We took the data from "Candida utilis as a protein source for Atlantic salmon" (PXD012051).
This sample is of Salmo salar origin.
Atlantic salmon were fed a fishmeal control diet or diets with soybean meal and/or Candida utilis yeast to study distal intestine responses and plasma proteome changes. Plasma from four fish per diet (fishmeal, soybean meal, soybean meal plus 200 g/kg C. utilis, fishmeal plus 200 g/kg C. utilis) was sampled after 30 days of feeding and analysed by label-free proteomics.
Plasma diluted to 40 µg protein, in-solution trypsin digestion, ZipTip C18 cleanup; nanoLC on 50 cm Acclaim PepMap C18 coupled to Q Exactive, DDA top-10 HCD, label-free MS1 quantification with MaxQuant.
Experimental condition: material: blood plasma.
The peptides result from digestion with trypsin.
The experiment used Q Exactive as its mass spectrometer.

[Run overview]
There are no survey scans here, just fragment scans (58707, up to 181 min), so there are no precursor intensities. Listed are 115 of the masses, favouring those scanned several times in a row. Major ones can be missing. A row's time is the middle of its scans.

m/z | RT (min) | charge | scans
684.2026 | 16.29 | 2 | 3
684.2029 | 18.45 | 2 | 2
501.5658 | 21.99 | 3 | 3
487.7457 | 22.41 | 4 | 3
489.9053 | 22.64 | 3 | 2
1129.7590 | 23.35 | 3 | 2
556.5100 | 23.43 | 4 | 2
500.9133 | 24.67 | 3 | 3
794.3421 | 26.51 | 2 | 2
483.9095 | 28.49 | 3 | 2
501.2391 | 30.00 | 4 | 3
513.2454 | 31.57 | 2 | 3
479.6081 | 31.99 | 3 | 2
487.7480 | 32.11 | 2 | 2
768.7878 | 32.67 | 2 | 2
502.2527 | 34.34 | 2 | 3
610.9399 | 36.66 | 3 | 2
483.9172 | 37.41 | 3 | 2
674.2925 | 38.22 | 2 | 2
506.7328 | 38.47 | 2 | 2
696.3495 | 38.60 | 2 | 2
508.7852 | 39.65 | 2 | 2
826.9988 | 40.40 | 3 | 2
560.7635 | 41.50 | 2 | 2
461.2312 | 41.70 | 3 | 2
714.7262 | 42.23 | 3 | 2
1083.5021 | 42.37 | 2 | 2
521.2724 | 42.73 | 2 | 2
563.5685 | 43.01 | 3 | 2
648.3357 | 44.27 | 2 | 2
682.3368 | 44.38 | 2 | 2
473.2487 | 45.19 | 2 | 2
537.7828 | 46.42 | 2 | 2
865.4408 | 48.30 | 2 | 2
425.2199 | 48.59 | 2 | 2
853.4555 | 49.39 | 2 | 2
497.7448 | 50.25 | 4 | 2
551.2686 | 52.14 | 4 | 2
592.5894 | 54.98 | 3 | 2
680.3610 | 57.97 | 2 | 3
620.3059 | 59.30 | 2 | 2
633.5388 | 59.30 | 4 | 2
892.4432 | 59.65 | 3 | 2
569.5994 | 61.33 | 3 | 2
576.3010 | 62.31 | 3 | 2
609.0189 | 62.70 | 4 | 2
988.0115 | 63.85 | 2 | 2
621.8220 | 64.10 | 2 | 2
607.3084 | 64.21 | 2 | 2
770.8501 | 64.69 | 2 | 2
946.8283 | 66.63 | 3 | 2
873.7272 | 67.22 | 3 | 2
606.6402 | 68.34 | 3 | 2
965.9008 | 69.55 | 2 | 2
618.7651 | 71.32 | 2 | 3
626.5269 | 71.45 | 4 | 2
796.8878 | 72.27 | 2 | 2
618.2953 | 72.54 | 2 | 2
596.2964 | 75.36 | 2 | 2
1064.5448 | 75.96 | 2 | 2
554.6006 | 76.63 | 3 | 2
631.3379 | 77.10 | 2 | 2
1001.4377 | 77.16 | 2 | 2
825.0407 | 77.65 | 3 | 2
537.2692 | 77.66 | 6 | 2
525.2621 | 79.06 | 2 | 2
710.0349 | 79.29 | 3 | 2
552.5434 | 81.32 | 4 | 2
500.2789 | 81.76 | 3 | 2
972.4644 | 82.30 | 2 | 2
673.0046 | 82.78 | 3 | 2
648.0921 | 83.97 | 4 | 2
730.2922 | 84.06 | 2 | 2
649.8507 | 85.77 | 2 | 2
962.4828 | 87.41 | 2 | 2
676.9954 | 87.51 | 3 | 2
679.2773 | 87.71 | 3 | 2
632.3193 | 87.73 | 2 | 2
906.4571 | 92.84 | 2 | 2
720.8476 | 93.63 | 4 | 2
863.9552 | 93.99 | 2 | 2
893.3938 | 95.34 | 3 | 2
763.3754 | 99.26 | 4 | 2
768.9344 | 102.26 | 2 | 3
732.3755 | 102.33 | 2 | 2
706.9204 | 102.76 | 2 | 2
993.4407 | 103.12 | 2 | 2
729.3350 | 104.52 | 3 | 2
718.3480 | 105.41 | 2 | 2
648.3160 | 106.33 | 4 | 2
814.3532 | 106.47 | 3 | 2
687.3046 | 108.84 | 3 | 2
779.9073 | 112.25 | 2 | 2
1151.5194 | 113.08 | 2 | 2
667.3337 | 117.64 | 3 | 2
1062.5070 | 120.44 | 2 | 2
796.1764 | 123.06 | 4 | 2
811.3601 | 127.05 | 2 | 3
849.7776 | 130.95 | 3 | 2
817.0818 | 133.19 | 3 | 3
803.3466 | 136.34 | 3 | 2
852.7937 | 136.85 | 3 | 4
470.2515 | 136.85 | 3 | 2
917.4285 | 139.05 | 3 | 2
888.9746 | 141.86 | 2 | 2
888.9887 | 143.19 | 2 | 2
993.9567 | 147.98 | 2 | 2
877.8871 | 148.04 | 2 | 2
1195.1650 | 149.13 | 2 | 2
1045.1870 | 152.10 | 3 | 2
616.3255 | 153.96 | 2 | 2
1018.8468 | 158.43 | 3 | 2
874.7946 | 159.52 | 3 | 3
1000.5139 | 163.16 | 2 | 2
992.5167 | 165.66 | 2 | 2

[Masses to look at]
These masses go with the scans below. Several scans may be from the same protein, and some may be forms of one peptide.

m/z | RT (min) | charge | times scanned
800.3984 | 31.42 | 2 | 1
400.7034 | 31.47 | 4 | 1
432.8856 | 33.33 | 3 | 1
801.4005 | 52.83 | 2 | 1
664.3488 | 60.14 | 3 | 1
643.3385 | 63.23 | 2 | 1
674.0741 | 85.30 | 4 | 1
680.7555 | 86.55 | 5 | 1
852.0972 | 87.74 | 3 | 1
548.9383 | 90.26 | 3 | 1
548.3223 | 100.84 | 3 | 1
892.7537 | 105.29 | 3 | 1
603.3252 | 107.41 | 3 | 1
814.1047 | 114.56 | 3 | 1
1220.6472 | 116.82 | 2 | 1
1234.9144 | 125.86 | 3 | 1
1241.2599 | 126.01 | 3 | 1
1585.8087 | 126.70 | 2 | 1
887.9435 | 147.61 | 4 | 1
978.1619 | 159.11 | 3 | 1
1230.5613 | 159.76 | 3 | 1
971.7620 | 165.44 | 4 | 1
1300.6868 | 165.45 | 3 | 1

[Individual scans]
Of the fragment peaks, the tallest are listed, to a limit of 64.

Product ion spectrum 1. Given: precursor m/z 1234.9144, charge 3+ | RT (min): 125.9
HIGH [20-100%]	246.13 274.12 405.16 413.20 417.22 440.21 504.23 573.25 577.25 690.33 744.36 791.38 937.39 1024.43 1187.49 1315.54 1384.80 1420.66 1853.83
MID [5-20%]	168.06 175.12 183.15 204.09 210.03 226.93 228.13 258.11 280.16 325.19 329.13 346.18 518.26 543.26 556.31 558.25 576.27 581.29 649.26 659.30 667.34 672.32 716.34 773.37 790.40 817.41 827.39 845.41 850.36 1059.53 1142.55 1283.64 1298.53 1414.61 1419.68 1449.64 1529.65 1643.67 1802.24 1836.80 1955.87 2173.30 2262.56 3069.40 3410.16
Sequences that fit:
* C[+57.0215]IMVSVTPAPSLDYTLTPLNDVQYSSC[+57.0215]LC[+57.0215]ANGR, 0.99
Peak annotations:
y1 175.12
internal LN 228.13
a2 246.13
b2 274.12
internal PLN 325.19
y3 346.18
b3 405.16
internal PSLD 413.20
y4 417.22
internal PLND 440.21
b4 504.23
b5-H2O 573.25
internal PSLDY 576.27
y5 577.25
internal PAPSLD 581.29
y11-H2O^2 649.26
internal PLNDVQ 667.34
b6-H2O 672.32
b6 690.33
b7-H2O 773.37
b7 791.38
y7 850.36
y8 937.39
y9 1024.43
y10 1187.49
y11-NH3 1298.53
y11 1315.54
y12 1414.61
y13 1529.65
y14 1643.67
y16-NH3 1836.80
y16 1853.83

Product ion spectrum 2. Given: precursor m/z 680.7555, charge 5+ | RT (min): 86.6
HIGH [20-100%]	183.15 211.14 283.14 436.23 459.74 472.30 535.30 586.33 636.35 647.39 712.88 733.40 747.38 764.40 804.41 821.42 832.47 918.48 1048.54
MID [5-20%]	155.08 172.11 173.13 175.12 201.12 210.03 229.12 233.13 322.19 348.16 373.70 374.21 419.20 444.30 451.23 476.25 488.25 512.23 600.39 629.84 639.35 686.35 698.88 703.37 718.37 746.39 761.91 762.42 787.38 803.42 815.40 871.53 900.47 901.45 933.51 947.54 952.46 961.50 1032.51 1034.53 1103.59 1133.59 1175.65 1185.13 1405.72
Sequences that fit:
* KVMIKPYSPMTFVQTDKPIYNPGQTVNFR, 0.99
Peak annotations:
internal PG 155.08
internal TV-CO 173.13
y1 175.12
internal TV 201.12
b2-NH3 211.14
internal PGQ 283.14
y2 322.19
internal PYS 348.16
y6-H2O^2 373.70
internal PIY 374.21
y3-NH3 419.20
y3 436.23
a4 444.30
y8-NH3^2 451.23
y8^2 459.74
b4 472.30
internal KPYS 476.25
internal PIYN 488.25
y4 535.30
b5 600.39
b11-H2O^2 629.84
y5 636.35
y12^2 703.37
y6-H2O 746.39
y6-NH3 747.38
b13^2 761.91
b13^2 iso1 762.42
y6 764.40
y7-H2O 803.42
y7 821.42
y8-H2O 900.47
y8-NH3 901.45
y8 918.48
b8 947.54
y9 1032.51
y12 1405.72

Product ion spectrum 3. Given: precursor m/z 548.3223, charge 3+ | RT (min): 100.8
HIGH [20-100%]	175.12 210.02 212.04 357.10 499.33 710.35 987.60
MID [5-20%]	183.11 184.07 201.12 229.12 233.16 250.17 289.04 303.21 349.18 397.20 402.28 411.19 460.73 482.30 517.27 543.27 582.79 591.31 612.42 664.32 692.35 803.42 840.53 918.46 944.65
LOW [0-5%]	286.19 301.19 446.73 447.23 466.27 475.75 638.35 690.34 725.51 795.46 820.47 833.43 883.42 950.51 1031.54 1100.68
Sequences that fit:
* LDADKIFDLLPVK[+27.9949]K, 0.90
Peak annotations:
a2 201.12
b2 229.12
y3 402.28
y4-NH3 482.30
b5 543.27
y5 612.42
b6-H2O 638.35
y6 725.51
b7 803.42
y7 840.53
b8 918.46
y8 987.60
b9 1031.54
y9 1100.68

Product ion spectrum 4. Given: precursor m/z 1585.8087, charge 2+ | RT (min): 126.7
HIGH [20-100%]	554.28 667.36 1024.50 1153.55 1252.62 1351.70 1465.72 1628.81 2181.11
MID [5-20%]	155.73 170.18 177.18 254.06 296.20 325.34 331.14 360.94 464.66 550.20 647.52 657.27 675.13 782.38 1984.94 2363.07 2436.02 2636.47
Sequences that fit:
* VITLDTNFSPVNQLYNVVELEDIHQNR, 0.90
Peak annotations:
b3-H2O 296.20
y4 554.28
y5 667.36
y6 782.38
y8 1024.50
y9 1153.55
y10 1252.62
y11 1351.70
y12 1465.72
y13 1628.81

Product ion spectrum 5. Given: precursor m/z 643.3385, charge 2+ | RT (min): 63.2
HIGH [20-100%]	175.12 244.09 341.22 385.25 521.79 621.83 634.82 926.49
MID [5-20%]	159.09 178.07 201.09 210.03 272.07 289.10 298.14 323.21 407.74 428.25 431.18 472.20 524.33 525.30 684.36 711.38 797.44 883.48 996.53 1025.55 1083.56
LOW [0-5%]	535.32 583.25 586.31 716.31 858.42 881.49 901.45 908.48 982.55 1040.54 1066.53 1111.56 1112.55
Sequences that fit:
* [+43.0058]-AEVELC[+57.0215]RPLR, 0.90
Peak annotations:
y1 175.12
b2 244.09
y3 385.25
y6^2 407.74
b4 472.20
y8^2 521.79
y4-NH3 524.33
y9^2 586.31
prec-NH3^2 634.82
y5-NH3 684.36
y6-NH3 797.44
y7-NH3 926.49
y8-NH3 1025.55
a9 1083.56
b9 1111.56
b9 iso1 1112.55

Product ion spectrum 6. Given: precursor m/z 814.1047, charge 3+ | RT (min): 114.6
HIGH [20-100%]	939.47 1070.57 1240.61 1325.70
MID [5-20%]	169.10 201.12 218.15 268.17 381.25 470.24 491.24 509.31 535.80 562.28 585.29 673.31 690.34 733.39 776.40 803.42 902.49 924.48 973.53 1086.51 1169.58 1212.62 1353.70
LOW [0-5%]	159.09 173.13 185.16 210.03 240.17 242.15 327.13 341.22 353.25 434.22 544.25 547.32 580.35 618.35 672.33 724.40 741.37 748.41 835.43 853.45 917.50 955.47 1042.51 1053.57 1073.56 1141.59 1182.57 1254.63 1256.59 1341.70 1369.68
Sequences that fit:
* QNTPRPVYMVAIPAVIQAGSEAK, 0.90
Peak annotations:
internal PA 169.10
y2-NH3 201.12
y2 218.15
internal IQ 242.15
internal PAV 268.17
b3-NH3 327.13
internal VIQ 341.22
internal VAIP 381.25
y4 434.22
b8-NH3^2 470.24
y5 491.24
internal PAVIQ 509.31
y6 562.28
internal PAVIQA 580.35
b10-NH3^2 585.29
y7-H2O 672.33
y7-NH3 673.31
y7 690.34
b7-NH3 776.40
y8 803.42
y9 902.49
b8-NH3 939.47
y10 973.53
y11-NH3 1053.57
b10-NH3 1169.58
b11-NH3 1240.61
b12-NH3 1353.70

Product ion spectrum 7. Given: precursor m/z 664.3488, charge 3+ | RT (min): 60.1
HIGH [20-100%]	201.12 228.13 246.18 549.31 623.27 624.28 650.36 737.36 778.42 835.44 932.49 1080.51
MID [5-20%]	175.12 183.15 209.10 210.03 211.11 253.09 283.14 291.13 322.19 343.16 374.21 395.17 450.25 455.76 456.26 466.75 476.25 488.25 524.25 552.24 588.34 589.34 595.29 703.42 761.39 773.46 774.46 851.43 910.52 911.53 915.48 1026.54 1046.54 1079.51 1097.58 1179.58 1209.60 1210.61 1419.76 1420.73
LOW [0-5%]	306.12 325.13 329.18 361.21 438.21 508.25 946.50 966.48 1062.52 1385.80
Sequences that fit:
* VQTDKPIYNPGQTVQFR, 0.99
Peak annotations:
y1 175.12
internal TV 201.12
b2-NH3 211.11
b2 228.13
internal PGQ 283.14
y2 322.19
b3 329.18
internal PIY 374.21
y3 450.25
y8^2 466.75
internal TVQF 476.25
internal PIYN 488.25
y4 549.31
y5 650.36
y6-NH3 761.39
y6 778.42
y7 835.44
y8 932.49
y9 1046.54
y10 1209.60
y10 iso1 1210.61

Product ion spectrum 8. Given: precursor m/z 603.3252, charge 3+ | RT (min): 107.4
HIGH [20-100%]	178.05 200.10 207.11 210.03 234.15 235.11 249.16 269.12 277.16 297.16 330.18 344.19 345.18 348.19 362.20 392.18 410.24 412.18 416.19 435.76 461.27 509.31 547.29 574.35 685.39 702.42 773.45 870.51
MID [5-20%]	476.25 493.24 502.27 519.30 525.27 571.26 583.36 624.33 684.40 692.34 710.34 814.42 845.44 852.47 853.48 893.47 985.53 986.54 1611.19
Sequences that fit:
* AQSFIYIDPAQIVQSK, 0.99
Peak annotations:
b2 200.10
internal SF-CO 207.11
y2 234.15
internal SF 235.11
internal IY-CO 249.16
b3-H2O 269.12
internal IY 277.16
internal PAQ 297.16
internal SFI-H2O 330.18
y3-H2O 344.19
y3-NH3 345.18
internal SFI 348.19
y3 362.20
internal YID 392.18
internal PAQI 410.24
internal DPAQ 412.18
b4-H2O 416.19
y8^2 435.76
y4 461.27
internal QSFI 476.25
internal PAQIV 509.31
a5 519.30
b5 547.29
y5 574.35
y6-H2O 684.40
y6-NH3 685.39
b6-H2O 692.34
y6 702.42
y7 773.45
y8-NH3 853.48
y8 870.51
y9 985.53

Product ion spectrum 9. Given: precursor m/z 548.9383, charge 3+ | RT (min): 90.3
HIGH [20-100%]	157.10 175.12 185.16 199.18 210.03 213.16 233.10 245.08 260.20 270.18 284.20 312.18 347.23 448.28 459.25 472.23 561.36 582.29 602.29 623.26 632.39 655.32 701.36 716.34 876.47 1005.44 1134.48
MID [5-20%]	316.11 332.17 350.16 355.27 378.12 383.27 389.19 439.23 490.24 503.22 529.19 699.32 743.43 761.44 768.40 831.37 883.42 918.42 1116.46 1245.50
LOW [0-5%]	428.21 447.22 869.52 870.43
Sequences that fit:
* [+43.0058]-ILLQESSDQEFHR, 0.90
Peak annotations:
b1 157.10
y1 175.12
b2 270.18
y2 312.18
y5-NH3^2 350.16
a3 355.27
b3 383.27
y3 459.25
y8^2 503.22
y10-NH3^2 623.26
y5-NH3 699.32
y5 716.34
y6 831.37
y8 1005.44
y9 1134.48
y10-NH3 1245.50

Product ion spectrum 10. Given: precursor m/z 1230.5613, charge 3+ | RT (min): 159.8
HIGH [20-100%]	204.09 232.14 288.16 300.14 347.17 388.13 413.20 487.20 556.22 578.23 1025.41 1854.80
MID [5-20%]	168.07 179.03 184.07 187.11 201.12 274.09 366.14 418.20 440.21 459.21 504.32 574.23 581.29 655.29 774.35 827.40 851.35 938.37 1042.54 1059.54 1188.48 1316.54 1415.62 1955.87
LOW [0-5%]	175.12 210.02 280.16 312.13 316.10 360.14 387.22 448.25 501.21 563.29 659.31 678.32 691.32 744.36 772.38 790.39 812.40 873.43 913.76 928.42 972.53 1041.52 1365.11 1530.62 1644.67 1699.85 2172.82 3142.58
Sequences that fit:
* C[+57.0215]IMVSVTP[+15.9949]ALSSDYTLTPVRDVQDSSC[+57.0215]LC[+57.0215]AN[+0.9840]GR, 0.40
* C[+57.0215]IMVSVTPALSSDYTLTP[+15.9949]VRDVQDSSC[+57.0215]LC[+57.0215]AN[+0.9840]GR, 0.40
* C[+57.0215]IM[+15.9949]VSVTPALSSDYTLTPVRDVQDSSC[+57.0215]LC[+57.0215]AN[+0.9840]GR, 0.10
Peak annotations, assuming the first:
y1 175.12
y2 232.14
internal SVT 288.16
y3 347.17
internal VSVT 387.22
y4 418.20
y5 578.23
y6 691.32
y7 851.35
y8 938.37
y9 1025.41

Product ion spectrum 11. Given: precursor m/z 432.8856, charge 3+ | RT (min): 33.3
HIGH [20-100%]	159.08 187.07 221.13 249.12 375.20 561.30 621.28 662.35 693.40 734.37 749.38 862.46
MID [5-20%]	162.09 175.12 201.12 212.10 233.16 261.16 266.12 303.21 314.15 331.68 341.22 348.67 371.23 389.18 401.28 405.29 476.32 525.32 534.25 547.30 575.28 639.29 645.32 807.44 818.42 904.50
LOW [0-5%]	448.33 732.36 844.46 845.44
Sequences that fit:
* GETFLSTEERK, 0.99
Peak annotations:
a2 159.08
b2 187.07
internal LS 201.12
internal TF-CO 221.13
internal FL-CO 233.16
internal TF 249.12
internal FL 261.16
y2 303.21
y5^2 331.68
y6^2 375.20
y4 561.30
y5-NH3 645.32
y5 662.35
y6-NH3 732.36
y6 749.38
y7-H2O 844.46
y7-NH3 845.44
y7 862.46

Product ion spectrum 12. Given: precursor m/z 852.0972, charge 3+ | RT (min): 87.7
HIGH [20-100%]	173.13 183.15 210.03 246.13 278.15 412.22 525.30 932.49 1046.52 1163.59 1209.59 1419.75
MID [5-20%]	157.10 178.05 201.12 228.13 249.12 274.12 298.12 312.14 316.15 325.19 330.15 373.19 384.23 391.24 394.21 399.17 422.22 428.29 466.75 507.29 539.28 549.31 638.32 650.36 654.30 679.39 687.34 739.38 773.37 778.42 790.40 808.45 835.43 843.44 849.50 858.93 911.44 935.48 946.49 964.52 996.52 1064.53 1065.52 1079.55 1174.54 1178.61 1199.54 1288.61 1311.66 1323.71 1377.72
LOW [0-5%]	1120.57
Compared with scan 7, this peptide measures about 563.25 Da heavier. The peaks in common include that scan's y4, y5, y6, y7, y8, y8^2, y9 and y10.
Sequences that fit:
* SPMTFVQTDKPIYNPGQTVQFR, 0.90
Peak annotations:
a2 157.10
b3-H2O 298.12
internal PMT-H2O 312.14
internal PMT 330.15
b4-H2O 399.17
y8^2 466.75
y4 549.31
y5 650.36
b7-H2O 773.37
y6 778.42
y7 835.43
y8 932.49
y16^2 946.49
y9 1046.52
y10 1209.59
y12 1419.75

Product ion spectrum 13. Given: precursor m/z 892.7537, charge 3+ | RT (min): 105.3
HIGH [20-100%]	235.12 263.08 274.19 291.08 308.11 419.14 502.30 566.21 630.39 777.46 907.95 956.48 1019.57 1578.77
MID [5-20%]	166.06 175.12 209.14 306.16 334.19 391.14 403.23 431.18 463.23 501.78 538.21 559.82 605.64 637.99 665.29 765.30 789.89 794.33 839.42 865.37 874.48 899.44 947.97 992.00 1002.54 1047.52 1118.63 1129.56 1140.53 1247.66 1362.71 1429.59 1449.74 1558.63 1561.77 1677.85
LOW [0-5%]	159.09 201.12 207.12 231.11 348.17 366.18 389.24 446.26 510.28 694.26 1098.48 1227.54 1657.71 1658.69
Sequences that fit:
* C[+39.9949]FQFQAPHVESDEVQNFKVEVR, 0.75
* other, 0.25
Peak annotations:
y1 175.12
internal PH-CO 207.12
internal PH 235.12
a2 263.08
y2 274.19
b2 291.08
internal APH 306.16
internal PHV 334.19
internal HVE-H2O 348.17
internal HVE 366.18
y6^2 389.24
a3 391.14
y3 403.23
b3 419.14
internal VESD 431.18
y7^2 446.26
internal PHVE 463.23
y8-NH3^2 501.78
y4 502.30
y8^2 510.28
a4 538.21
y9^2 559.82
b4 566.21
y5 630.39
internal PHVESD 665.29
b5 694.26
b6 765.30
y6 777.46
y13^2 789.89
y14^2 839.42
y7-NH3 874.48
y15-NH3^2 899.44
y15^2 907.95
y16-NH3^2 947.97
y16^2 956.48
y17^2 992.00
y8-NH3 1002.54
y8 1019.57
y18-NH3^2 1047.52
b9 1098.48
y9 1118.63
y19^2 1129.56
y10 1247.66
y11 1362.71
b12 1429.59
y12 1449.74
b13 1558.63
y13 1578.77
b14 1657.71
y14 1677.85

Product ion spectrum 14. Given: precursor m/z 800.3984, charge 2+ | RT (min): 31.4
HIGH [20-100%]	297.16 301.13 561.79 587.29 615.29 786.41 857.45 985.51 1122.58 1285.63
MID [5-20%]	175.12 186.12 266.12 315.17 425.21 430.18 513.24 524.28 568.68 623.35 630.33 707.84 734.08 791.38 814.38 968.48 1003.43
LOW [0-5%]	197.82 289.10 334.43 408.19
Sequences that fit:
* GKEYHQAYVVSYR, 0.99
Peak annotations:
y1 175.12
b2 186.12
internal HQ 266.12
b3-H2O 297.16
internal YH 301.13
b3 315.17
y3-NH3 408.19
y3 425.21
y4 524.28
y9^2 561.79
a5 587.29
b5 615.29
y5 623.35
y11^2 707.84
y6 786.41
b7 814.38
y7 857.45
y8-NH3 968.48
y8 985.51
y9 1122.58
y10 1285.63

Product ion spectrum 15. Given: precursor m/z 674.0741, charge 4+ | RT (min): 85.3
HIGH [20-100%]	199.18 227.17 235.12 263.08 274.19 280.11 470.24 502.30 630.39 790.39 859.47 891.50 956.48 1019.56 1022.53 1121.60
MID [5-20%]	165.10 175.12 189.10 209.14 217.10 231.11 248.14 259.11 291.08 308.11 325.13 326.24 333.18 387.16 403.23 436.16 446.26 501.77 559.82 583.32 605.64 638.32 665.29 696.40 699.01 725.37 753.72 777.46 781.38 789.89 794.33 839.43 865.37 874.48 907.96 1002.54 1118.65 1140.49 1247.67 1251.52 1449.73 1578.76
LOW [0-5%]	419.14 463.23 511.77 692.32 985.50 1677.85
Sequences that fit:
* C[+57.0215]FQFQAPHVESDEVQNFKVEVR, 0.99
Peak annotations:
y1 175.12
internal PH 235.12
y2 274.19
a2 280.11
b2 308.11
y3 403.23
b3-NH3 419.14
b3 436.16
y7^2 446.26
internal PHVE 463.23
y8-NH3^2 501.77
y4 502.30
y9^2 559.82
y15^3 605.64
y5 630.39
y12^2 725.37
y6 777.46
y13-NH3^2 781.38
y13^2 789.89
y14^2 839.43
y7-NH3 874.48
y7 891.50
y15^2 907.96
y16^2 956.48
y8-NH3 1002.54
y8 1019.56
y10 1247.67
y12 1449.73
y13 1578.76
y14 1677.85
Probably mixed in: LLVYYILHGEK, charge 2, m/z 674.39; its peaks: b2 227.17, b3 326.24, y3 333.18, y4 470.24, y5 583.32, y6 696.40, y7 859.47, y8 1022.53, y9 1121.60

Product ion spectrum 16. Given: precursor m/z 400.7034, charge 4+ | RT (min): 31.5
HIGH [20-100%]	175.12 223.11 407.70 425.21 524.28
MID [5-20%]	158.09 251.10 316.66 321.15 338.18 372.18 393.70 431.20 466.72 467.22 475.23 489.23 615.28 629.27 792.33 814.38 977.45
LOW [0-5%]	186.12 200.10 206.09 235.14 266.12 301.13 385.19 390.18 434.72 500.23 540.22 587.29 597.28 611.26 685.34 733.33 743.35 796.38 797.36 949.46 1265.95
The same neutral mass as scan 14, in a different charge state and at about the same time. Shared peaks include scan 14's b2, b5, b7, y1, y3 and y4.
Sequences that fit:
* GKEYHQAYVVSYR, 0.99
Peak annotations:
y1-NH3 158.09
y1 175.12
b2 186.12
internal QA 200.10
internal SY-CO 223.11
internal SY 251.10
internal HQ 266.12
internal YH 301.13
y2-NH3 321.15
y2 338.18
b6^2 372.18
b7^2 407.70
y3 425.21
b8^2 489.23
internal YHQA 500.23
y4 524.28
a5 587.29
b5-H2O 597.28
b5 615.28
b6 743.35
b7-H2O 796.38
b7-NH3 797.36
b7 814.38
b8 977.45

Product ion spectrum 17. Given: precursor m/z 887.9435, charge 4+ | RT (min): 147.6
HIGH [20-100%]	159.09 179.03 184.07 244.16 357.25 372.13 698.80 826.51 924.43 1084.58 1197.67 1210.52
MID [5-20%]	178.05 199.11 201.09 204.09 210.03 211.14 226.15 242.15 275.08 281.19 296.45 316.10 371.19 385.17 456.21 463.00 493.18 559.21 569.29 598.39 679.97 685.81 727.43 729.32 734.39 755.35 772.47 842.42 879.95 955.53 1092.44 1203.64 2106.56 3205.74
Sequences that fit:
* AEGTEKTDTYNWLLC[+57.0215]PTGEALIEEVELQLPK picked at isotope +1, 0.90
Peak annotations:
imm W 159.09
internal PT 199.11
b2 201.09
internal LP 211.14
y2-H2O 226.15
internal LQ 242.15
y2 244.16
y3 357.25
internal ELQ 371.19
internal PTGE 385.17
internal PTGEA 456.21
internal PTGEAL 569.29
y5 598.39
b12^2 698.80
y6 727.43
b13^2 755.35
y7 826.51
y8 955.53
y9 1084.58
y10 1197.67
b11 1210.52

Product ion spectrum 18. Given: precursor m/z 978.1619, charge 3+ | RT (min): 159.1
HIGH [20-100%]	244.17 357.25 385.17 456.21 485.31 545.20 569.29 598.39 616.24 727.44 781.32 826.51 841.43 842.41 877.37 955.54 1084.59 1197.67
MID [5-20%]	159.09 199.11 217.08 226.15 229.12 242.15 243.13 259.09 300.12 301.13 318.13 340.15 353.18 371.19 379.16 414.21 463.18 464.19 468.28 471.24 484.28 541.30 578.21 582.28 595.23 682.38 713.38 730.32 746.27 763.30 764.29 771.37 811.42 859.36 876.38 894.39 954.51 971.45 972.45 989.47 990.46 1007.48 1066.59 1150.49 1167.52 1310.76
Sequences that fit:
* TDTYNWLLC[+57.0215]PTGEALIEEVELQLPK, 0.99
Peak annotations:
imm W 159.09
internal PT 199.11
b2 217.08
y2-H2O 226.15
internal EV 229.12
internal LQ 242.15
internal IE 243.13
y2 244.17
internal EE 259.09
b3-H2O 300.12
internal NW 301.13
b3 318.13
internal ELQ-H2O 353.18
y3 357.25
internal ELQ 371.19
internal TYN 379.16
internal PTGE 385.17
internal NWL 414.21
internal PTGEA 456.21
b4-H2O 463.18
internal YNW 464.19
y4-NH3 468.28
internal IEEV 471.24
internal ELQL 484.28
y4 485.31
internal PTGEAL 569.29
b5-NH3 578.21
b5 595.23
y5 598.39
y6 727.44
b6-H2O 763.30
b6-NH3 764.29
b6 781.32
y7 826.51
b7-H2O 876.38
b7-NH3 877.37
b7 894.39
y8 955.54
b8-H2O 989.47
b8-NH3 990.46
b8 1007.48
y9 1084.59
b9-NH3 1150.49
b9 1167.52
y10 1197.67
y11 1310.76

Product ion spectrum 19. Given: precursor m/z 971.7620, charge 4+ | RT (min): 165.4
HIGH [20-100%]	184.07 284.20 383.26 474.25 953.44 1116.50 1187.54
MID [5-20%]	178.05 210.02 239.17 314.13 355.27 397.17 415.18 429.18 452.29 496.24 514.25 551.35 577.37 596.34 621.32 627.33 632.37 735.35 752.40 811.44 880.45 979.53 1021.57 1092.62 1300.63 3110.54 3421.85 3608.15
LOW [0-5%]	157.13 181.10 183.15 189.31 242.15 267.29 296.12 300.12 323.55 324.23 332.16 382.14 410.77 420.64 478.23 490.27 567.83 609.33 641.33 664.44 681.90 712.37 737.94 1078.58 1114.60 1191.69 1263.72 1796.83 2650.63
Sequences that fit:
* LAVVPEMAPLLQVLVYSMLPSETVIAYSMNFPTEK picked at isotope +3, 0.85
* other, 0.15
Peak annotations:
a2 157.13
b3 284.20
internal PSE-H2O 296.12
internal PSE 314.13
internal PLL 324.23
internal SML 332.16
a4 355.27
internal YSM 382.14
b4 383.26
internal PSET 415.18
internal PEMA 429.18
internal PLLQ 452.29
y4 474.25
internal PSETV 514.25
internal PLLQV 551.35
y5 621.32
internal PLLQVL 664.44
y6 735.35
b8 811.44
y8 953.44
b10 1021.57
y9 1116.50
y10 1187.54
y11 1300.63
y16-NH3 1796.83

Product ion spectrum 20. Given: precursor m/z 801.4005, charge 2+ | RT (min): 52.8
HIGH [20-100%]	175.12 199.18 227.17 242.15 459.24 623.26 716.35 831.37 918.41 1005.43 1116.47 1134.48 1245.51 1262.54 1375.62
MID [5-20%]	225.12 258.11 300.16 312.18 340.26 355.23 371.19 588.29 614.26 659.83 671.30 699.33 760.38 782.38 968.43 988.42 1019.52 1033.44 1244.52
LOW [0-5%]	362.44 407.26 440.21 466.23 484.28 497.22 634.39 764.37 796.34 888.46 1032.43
Relative to scan 9, the neutral mass is about 43.01 Da lighter. Shared peaks include that scan's y1, y3, y5, y6, y8 and y9. Shifted by that mass: that scan's b2 to 227.17, b3 to 340.26.
Sequences that fit:
* ILLQESSDQEFHR, 0.99
Peak annotations:
y1 175.12
a2 199.18
b2 227.17
internal LQ 242.15
internal QE 258.11
b3 340.26
internal LLQ 355.23
internal LQE 371.19
y3 459.24
internal LLQE 484.28
y4 588.29
y10-NH3^2 623.26
y5-NH3 699.33
y5 716.35
y6 831.37
y7 918.41
y8-NH3 988.42
y8 1005.43
y9-H2O 1116.47
y9 1134.48
y10-H2O 1244.52
y10-NH3 1245.51
y10 1262.54
y11 1375.62

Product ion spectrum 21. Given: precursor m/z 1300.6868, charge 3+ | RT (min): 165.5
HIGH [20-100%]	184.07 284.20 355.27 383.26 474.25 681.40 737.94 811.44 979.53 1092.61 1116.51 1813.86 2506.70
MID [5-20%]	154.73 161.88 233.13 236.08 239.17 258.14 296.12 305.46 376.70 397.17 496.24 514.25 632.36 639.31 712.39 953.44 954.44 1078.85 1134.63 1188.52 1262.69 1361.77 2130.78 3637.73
Sequences that fit:
* LAVVPEMAPLLQVLVYSM[+15.9949]LPSETVIAYSMNFPTEK picked at isotope +3, 0.90
Peak annotations:
y2-H2O 258.14
b3 284.20
a4 355.27
b4 383.26
y4 474.25
internal PSETV 514.25
b8 811.44
y8 953.44
y9 1116.51
b12 1262.69
b13 1361.77
y16 1813.86

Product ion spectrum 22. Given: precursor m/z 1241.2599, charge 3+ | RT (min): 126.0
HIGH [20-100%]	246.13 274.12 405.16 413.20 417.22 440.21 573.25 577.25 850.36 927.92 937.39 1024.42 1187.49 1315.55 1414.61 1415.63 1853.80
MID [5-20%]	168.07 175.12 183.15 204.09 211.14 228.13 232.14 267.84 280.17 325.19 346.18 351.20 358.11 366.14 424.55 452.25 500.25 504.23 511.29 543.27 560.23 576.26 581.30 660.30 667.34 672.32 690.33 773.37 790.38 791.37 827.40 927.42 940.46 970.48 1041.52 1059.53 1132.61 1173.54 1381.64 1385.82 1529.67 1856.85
Sequences that fit:
* C[+57.0215]IMVSVTP[+15.9949]APSLDYTLTPLNDVQYSSC[+57.0215]LC[+57.0215]ANGR picked at isotope +3, 0.45
* C[+57.0215]IMVSVTPAP[+15.9949]SLDYTLTPLNDVQYSSC[+57.0215]LC[+57.0215]ANGR picked at isotope +3, 0.45
Peak annotations, assuming the first:
y1 175.12
internal PL-CO 183.15
internal PL 211.14
internal LN 228.13
y2 232.14
a2 246.13
b2 274.12
internal PLN 325.19
y3 346.18
b3 405.16
internal PSLD 413.20
y4 417.22
internal PLND 440.21
b4 504.23
b5-H2O 573.25
internal PSLDY 576.26
y5 577.25
internal PLNDVQ 667.34
b6-H2O 672.32
b6 690.33
b7-H2O 773.37
y7 850.36
y16^2 927.42
y16^2 iso1 927.92
y8 937.39
y9 1024.42
y10 1187.49
y11 1315.55
y12 1414.61
y16 1853.80

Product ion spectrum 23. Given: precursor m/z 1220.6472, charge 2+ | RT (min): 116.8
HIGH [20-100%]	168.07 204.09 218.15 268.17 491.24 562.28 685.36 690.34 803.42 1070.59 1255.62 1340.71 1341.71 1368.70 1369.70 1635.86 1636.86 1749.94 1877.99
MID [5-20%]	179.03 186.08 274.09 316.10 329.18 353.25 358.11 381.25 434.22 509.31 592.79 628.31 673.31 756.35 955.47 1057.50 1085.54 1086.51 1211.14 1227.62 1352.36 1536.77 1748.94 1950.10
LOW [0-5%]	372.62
Same neutral mass as scan 6, in a different charge state, but 2 min later. Shared peaks include scan 6's y2, y4, y5, y6, y7 and y8.
Sequences that fit:
* QNTPRPVYMVAIPAVIQAGSEAK, 0.90
Peak annotations:
y2 218.15
internal PAV 268.17
y3-H2O 329.18
internal VAIP 381.25
y4 434.22
y5 491.24
y6 562.28
y7-NH3 673.31
y7 690.34
y8 803.42
y11 1070.59

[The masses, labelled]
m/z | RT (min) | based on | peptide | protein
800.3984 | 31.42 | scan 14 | GKEYHQAYVVSYR | a variant or close relative of Alpha-2-macroglobulin isoform X2 (A0ABM3FAW6)
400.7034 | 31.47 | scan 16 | GKEYHQAYVVSYR | a variant or close relative of Alpha-2-macroglobulin isoform X2 (A0ABM3FAW6)
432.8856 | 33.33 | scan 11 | GETFLSTEERK | Alpha-2-macroglobulin isoform X2 (A0ABM3FAW6)
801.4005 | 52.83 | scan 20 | ILLQESSDQEFHR | Alpha-2-macroglobulin isoform X2 (A0ABM3FAW6)
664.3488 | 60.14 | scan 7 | VQTDKPIYNPGQTVQFR | Alpha-2-macroglobulin isoform X2 (A0ABM3FAW6)
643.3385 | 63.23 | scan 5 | [+43.0058]-AEVELC[+57.0215]RPLR | Alpha-2-macroglobulin isoform X2 (A0ABM3FAW6)
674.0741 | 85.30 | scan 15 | C[+57.0215]FQFQAPHVESDEVQNFKVEVR | Alpha-2-macroglobulin isoform X2 (A0ABM3FAW6)
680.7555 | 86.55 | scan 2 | KVMIKPYSPMTFVQTDKPIYNPGQTVNFR | a variant or close relative of Alpha-2-macroglobulin isoform X2 (A0ABM3FAW6)
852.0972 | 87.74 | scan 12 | SPMTFVQTDKPIYNPGQTVQFR | Alpha-2-macroglobulin isoform X2 (A0ABM3FAW6)
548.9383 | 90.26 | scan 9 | [+43.0058]-ILLQESSDQEFHR | Alpha-2-macroglobulin isoform X2 (A0ABM3FAW6)
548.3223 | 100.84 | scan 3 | LDADKIFDLLPVK[+27.9949]K | a variant or close relative of Alpha-2-macroglobulin isoform X2 (A0ABM3FAW6)
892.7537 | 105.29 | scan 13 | C[+39.9949]FQFQAPHVESDEVQNFKVEVR (uncertain) | Alpha-2-macroglobulin isoform X2 (A0ABM3FAW6), if the peptide is right
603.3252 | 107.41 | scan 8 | AQSFIYIDPAQIVQSK | a variant or close relative of Alpha-2-macroglobulin isoform X2 (A0ABM3FAW6)
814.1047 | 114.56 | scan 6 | QNTPRPVYMVAIPAVIQAGSEAK | Alpha-2-macroglobulin isoform X2 (A0ABM3FAW6)
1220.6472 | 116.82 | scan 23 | QNTPRPVYMVAIPAVIQAGSEAK | Alpha-2-macroglobulin isoform X2 (A0ABM3FAW6)
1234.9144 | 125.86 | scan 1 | C[+57.0215]IMVSVTPAPSLDYTLTPLNDVQYSSC[+57.0215]LC[+57.0215]ANGR | a variant or close relative of Alpha-2-macroglobulin isoform X2 (A0ABM3FAW6)
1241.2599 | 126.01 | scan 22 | C[+57.0215]IMVSVTP[+15.9949]APSLDYTLTPLNDVQYSSC[+57.0215]LC[+57.0215]ANGR picked at isotope +3 (site uncertain) | a variant or close relative of Alpha-2-macroglobulin isoform X2 (A0ABM3FAW6)
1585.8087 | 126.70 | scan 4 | VITLDTNFSPVNQLYNVVELEDIHQNR | Alpha-2-macroglobulin isoform X2 (A0ABM3FAW6)
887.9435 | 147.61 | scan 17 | AEGTEKTDTYNWLLC[+57.0215]PTGEALIEEVELQLPK picked at isotope +1 | a variant or close relative of Alpha-2-macroglobulin isoform X2 (A0ABM3FAW6)
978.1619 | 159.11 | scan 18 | TDTYNWLLC[+57.0215]PTGEALIEEVELQLPK | a variant or close relative of Alpha-2-macroglobulin isoform X2 (A0ABM3FAW6)
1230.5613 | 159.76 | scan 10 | C[+57.0215]IMVSVTP[+15.9949]ALSSDYTLTPVRDVQDSSC[+57.0215]LC[+57.0215]AN[+0.9840]GR (site uncertain) | a variant or close relative of Alpha-2-macroglobulin isoform X2 (A0ABM3FAW6)
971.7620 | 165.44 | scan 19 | LAVVPEMAPLLQVLVYSMLPSETVIAYSMNFPTEK picked at isotope +3 | a variant or close relative of Alpha-2-macroglobulin isoform X2 (A0ABM3FAW6)
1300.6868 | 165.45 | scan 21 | LAVVPEMAPLLQVLVYSM[+15.9949]LPSETVIAYSMNFPTEK picked at isotope +3 | a variant or close relative of Alpha-2-macroglobulin isoform X2 (A0ABM3FAW6)

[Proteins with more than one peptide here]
- Scans 1, 2, 3, 4, 5, 6, 7, 8, 9, 10, 11, 12, 14, 15, 16, 17, 18, 19, 20, 21, 22 and 23: 17 peptides of Alpha-2-macroglobulin isoform X2 (LOC106612536, A0ABM3FAW6) or of its close relatives. Scan 13 may belong here too.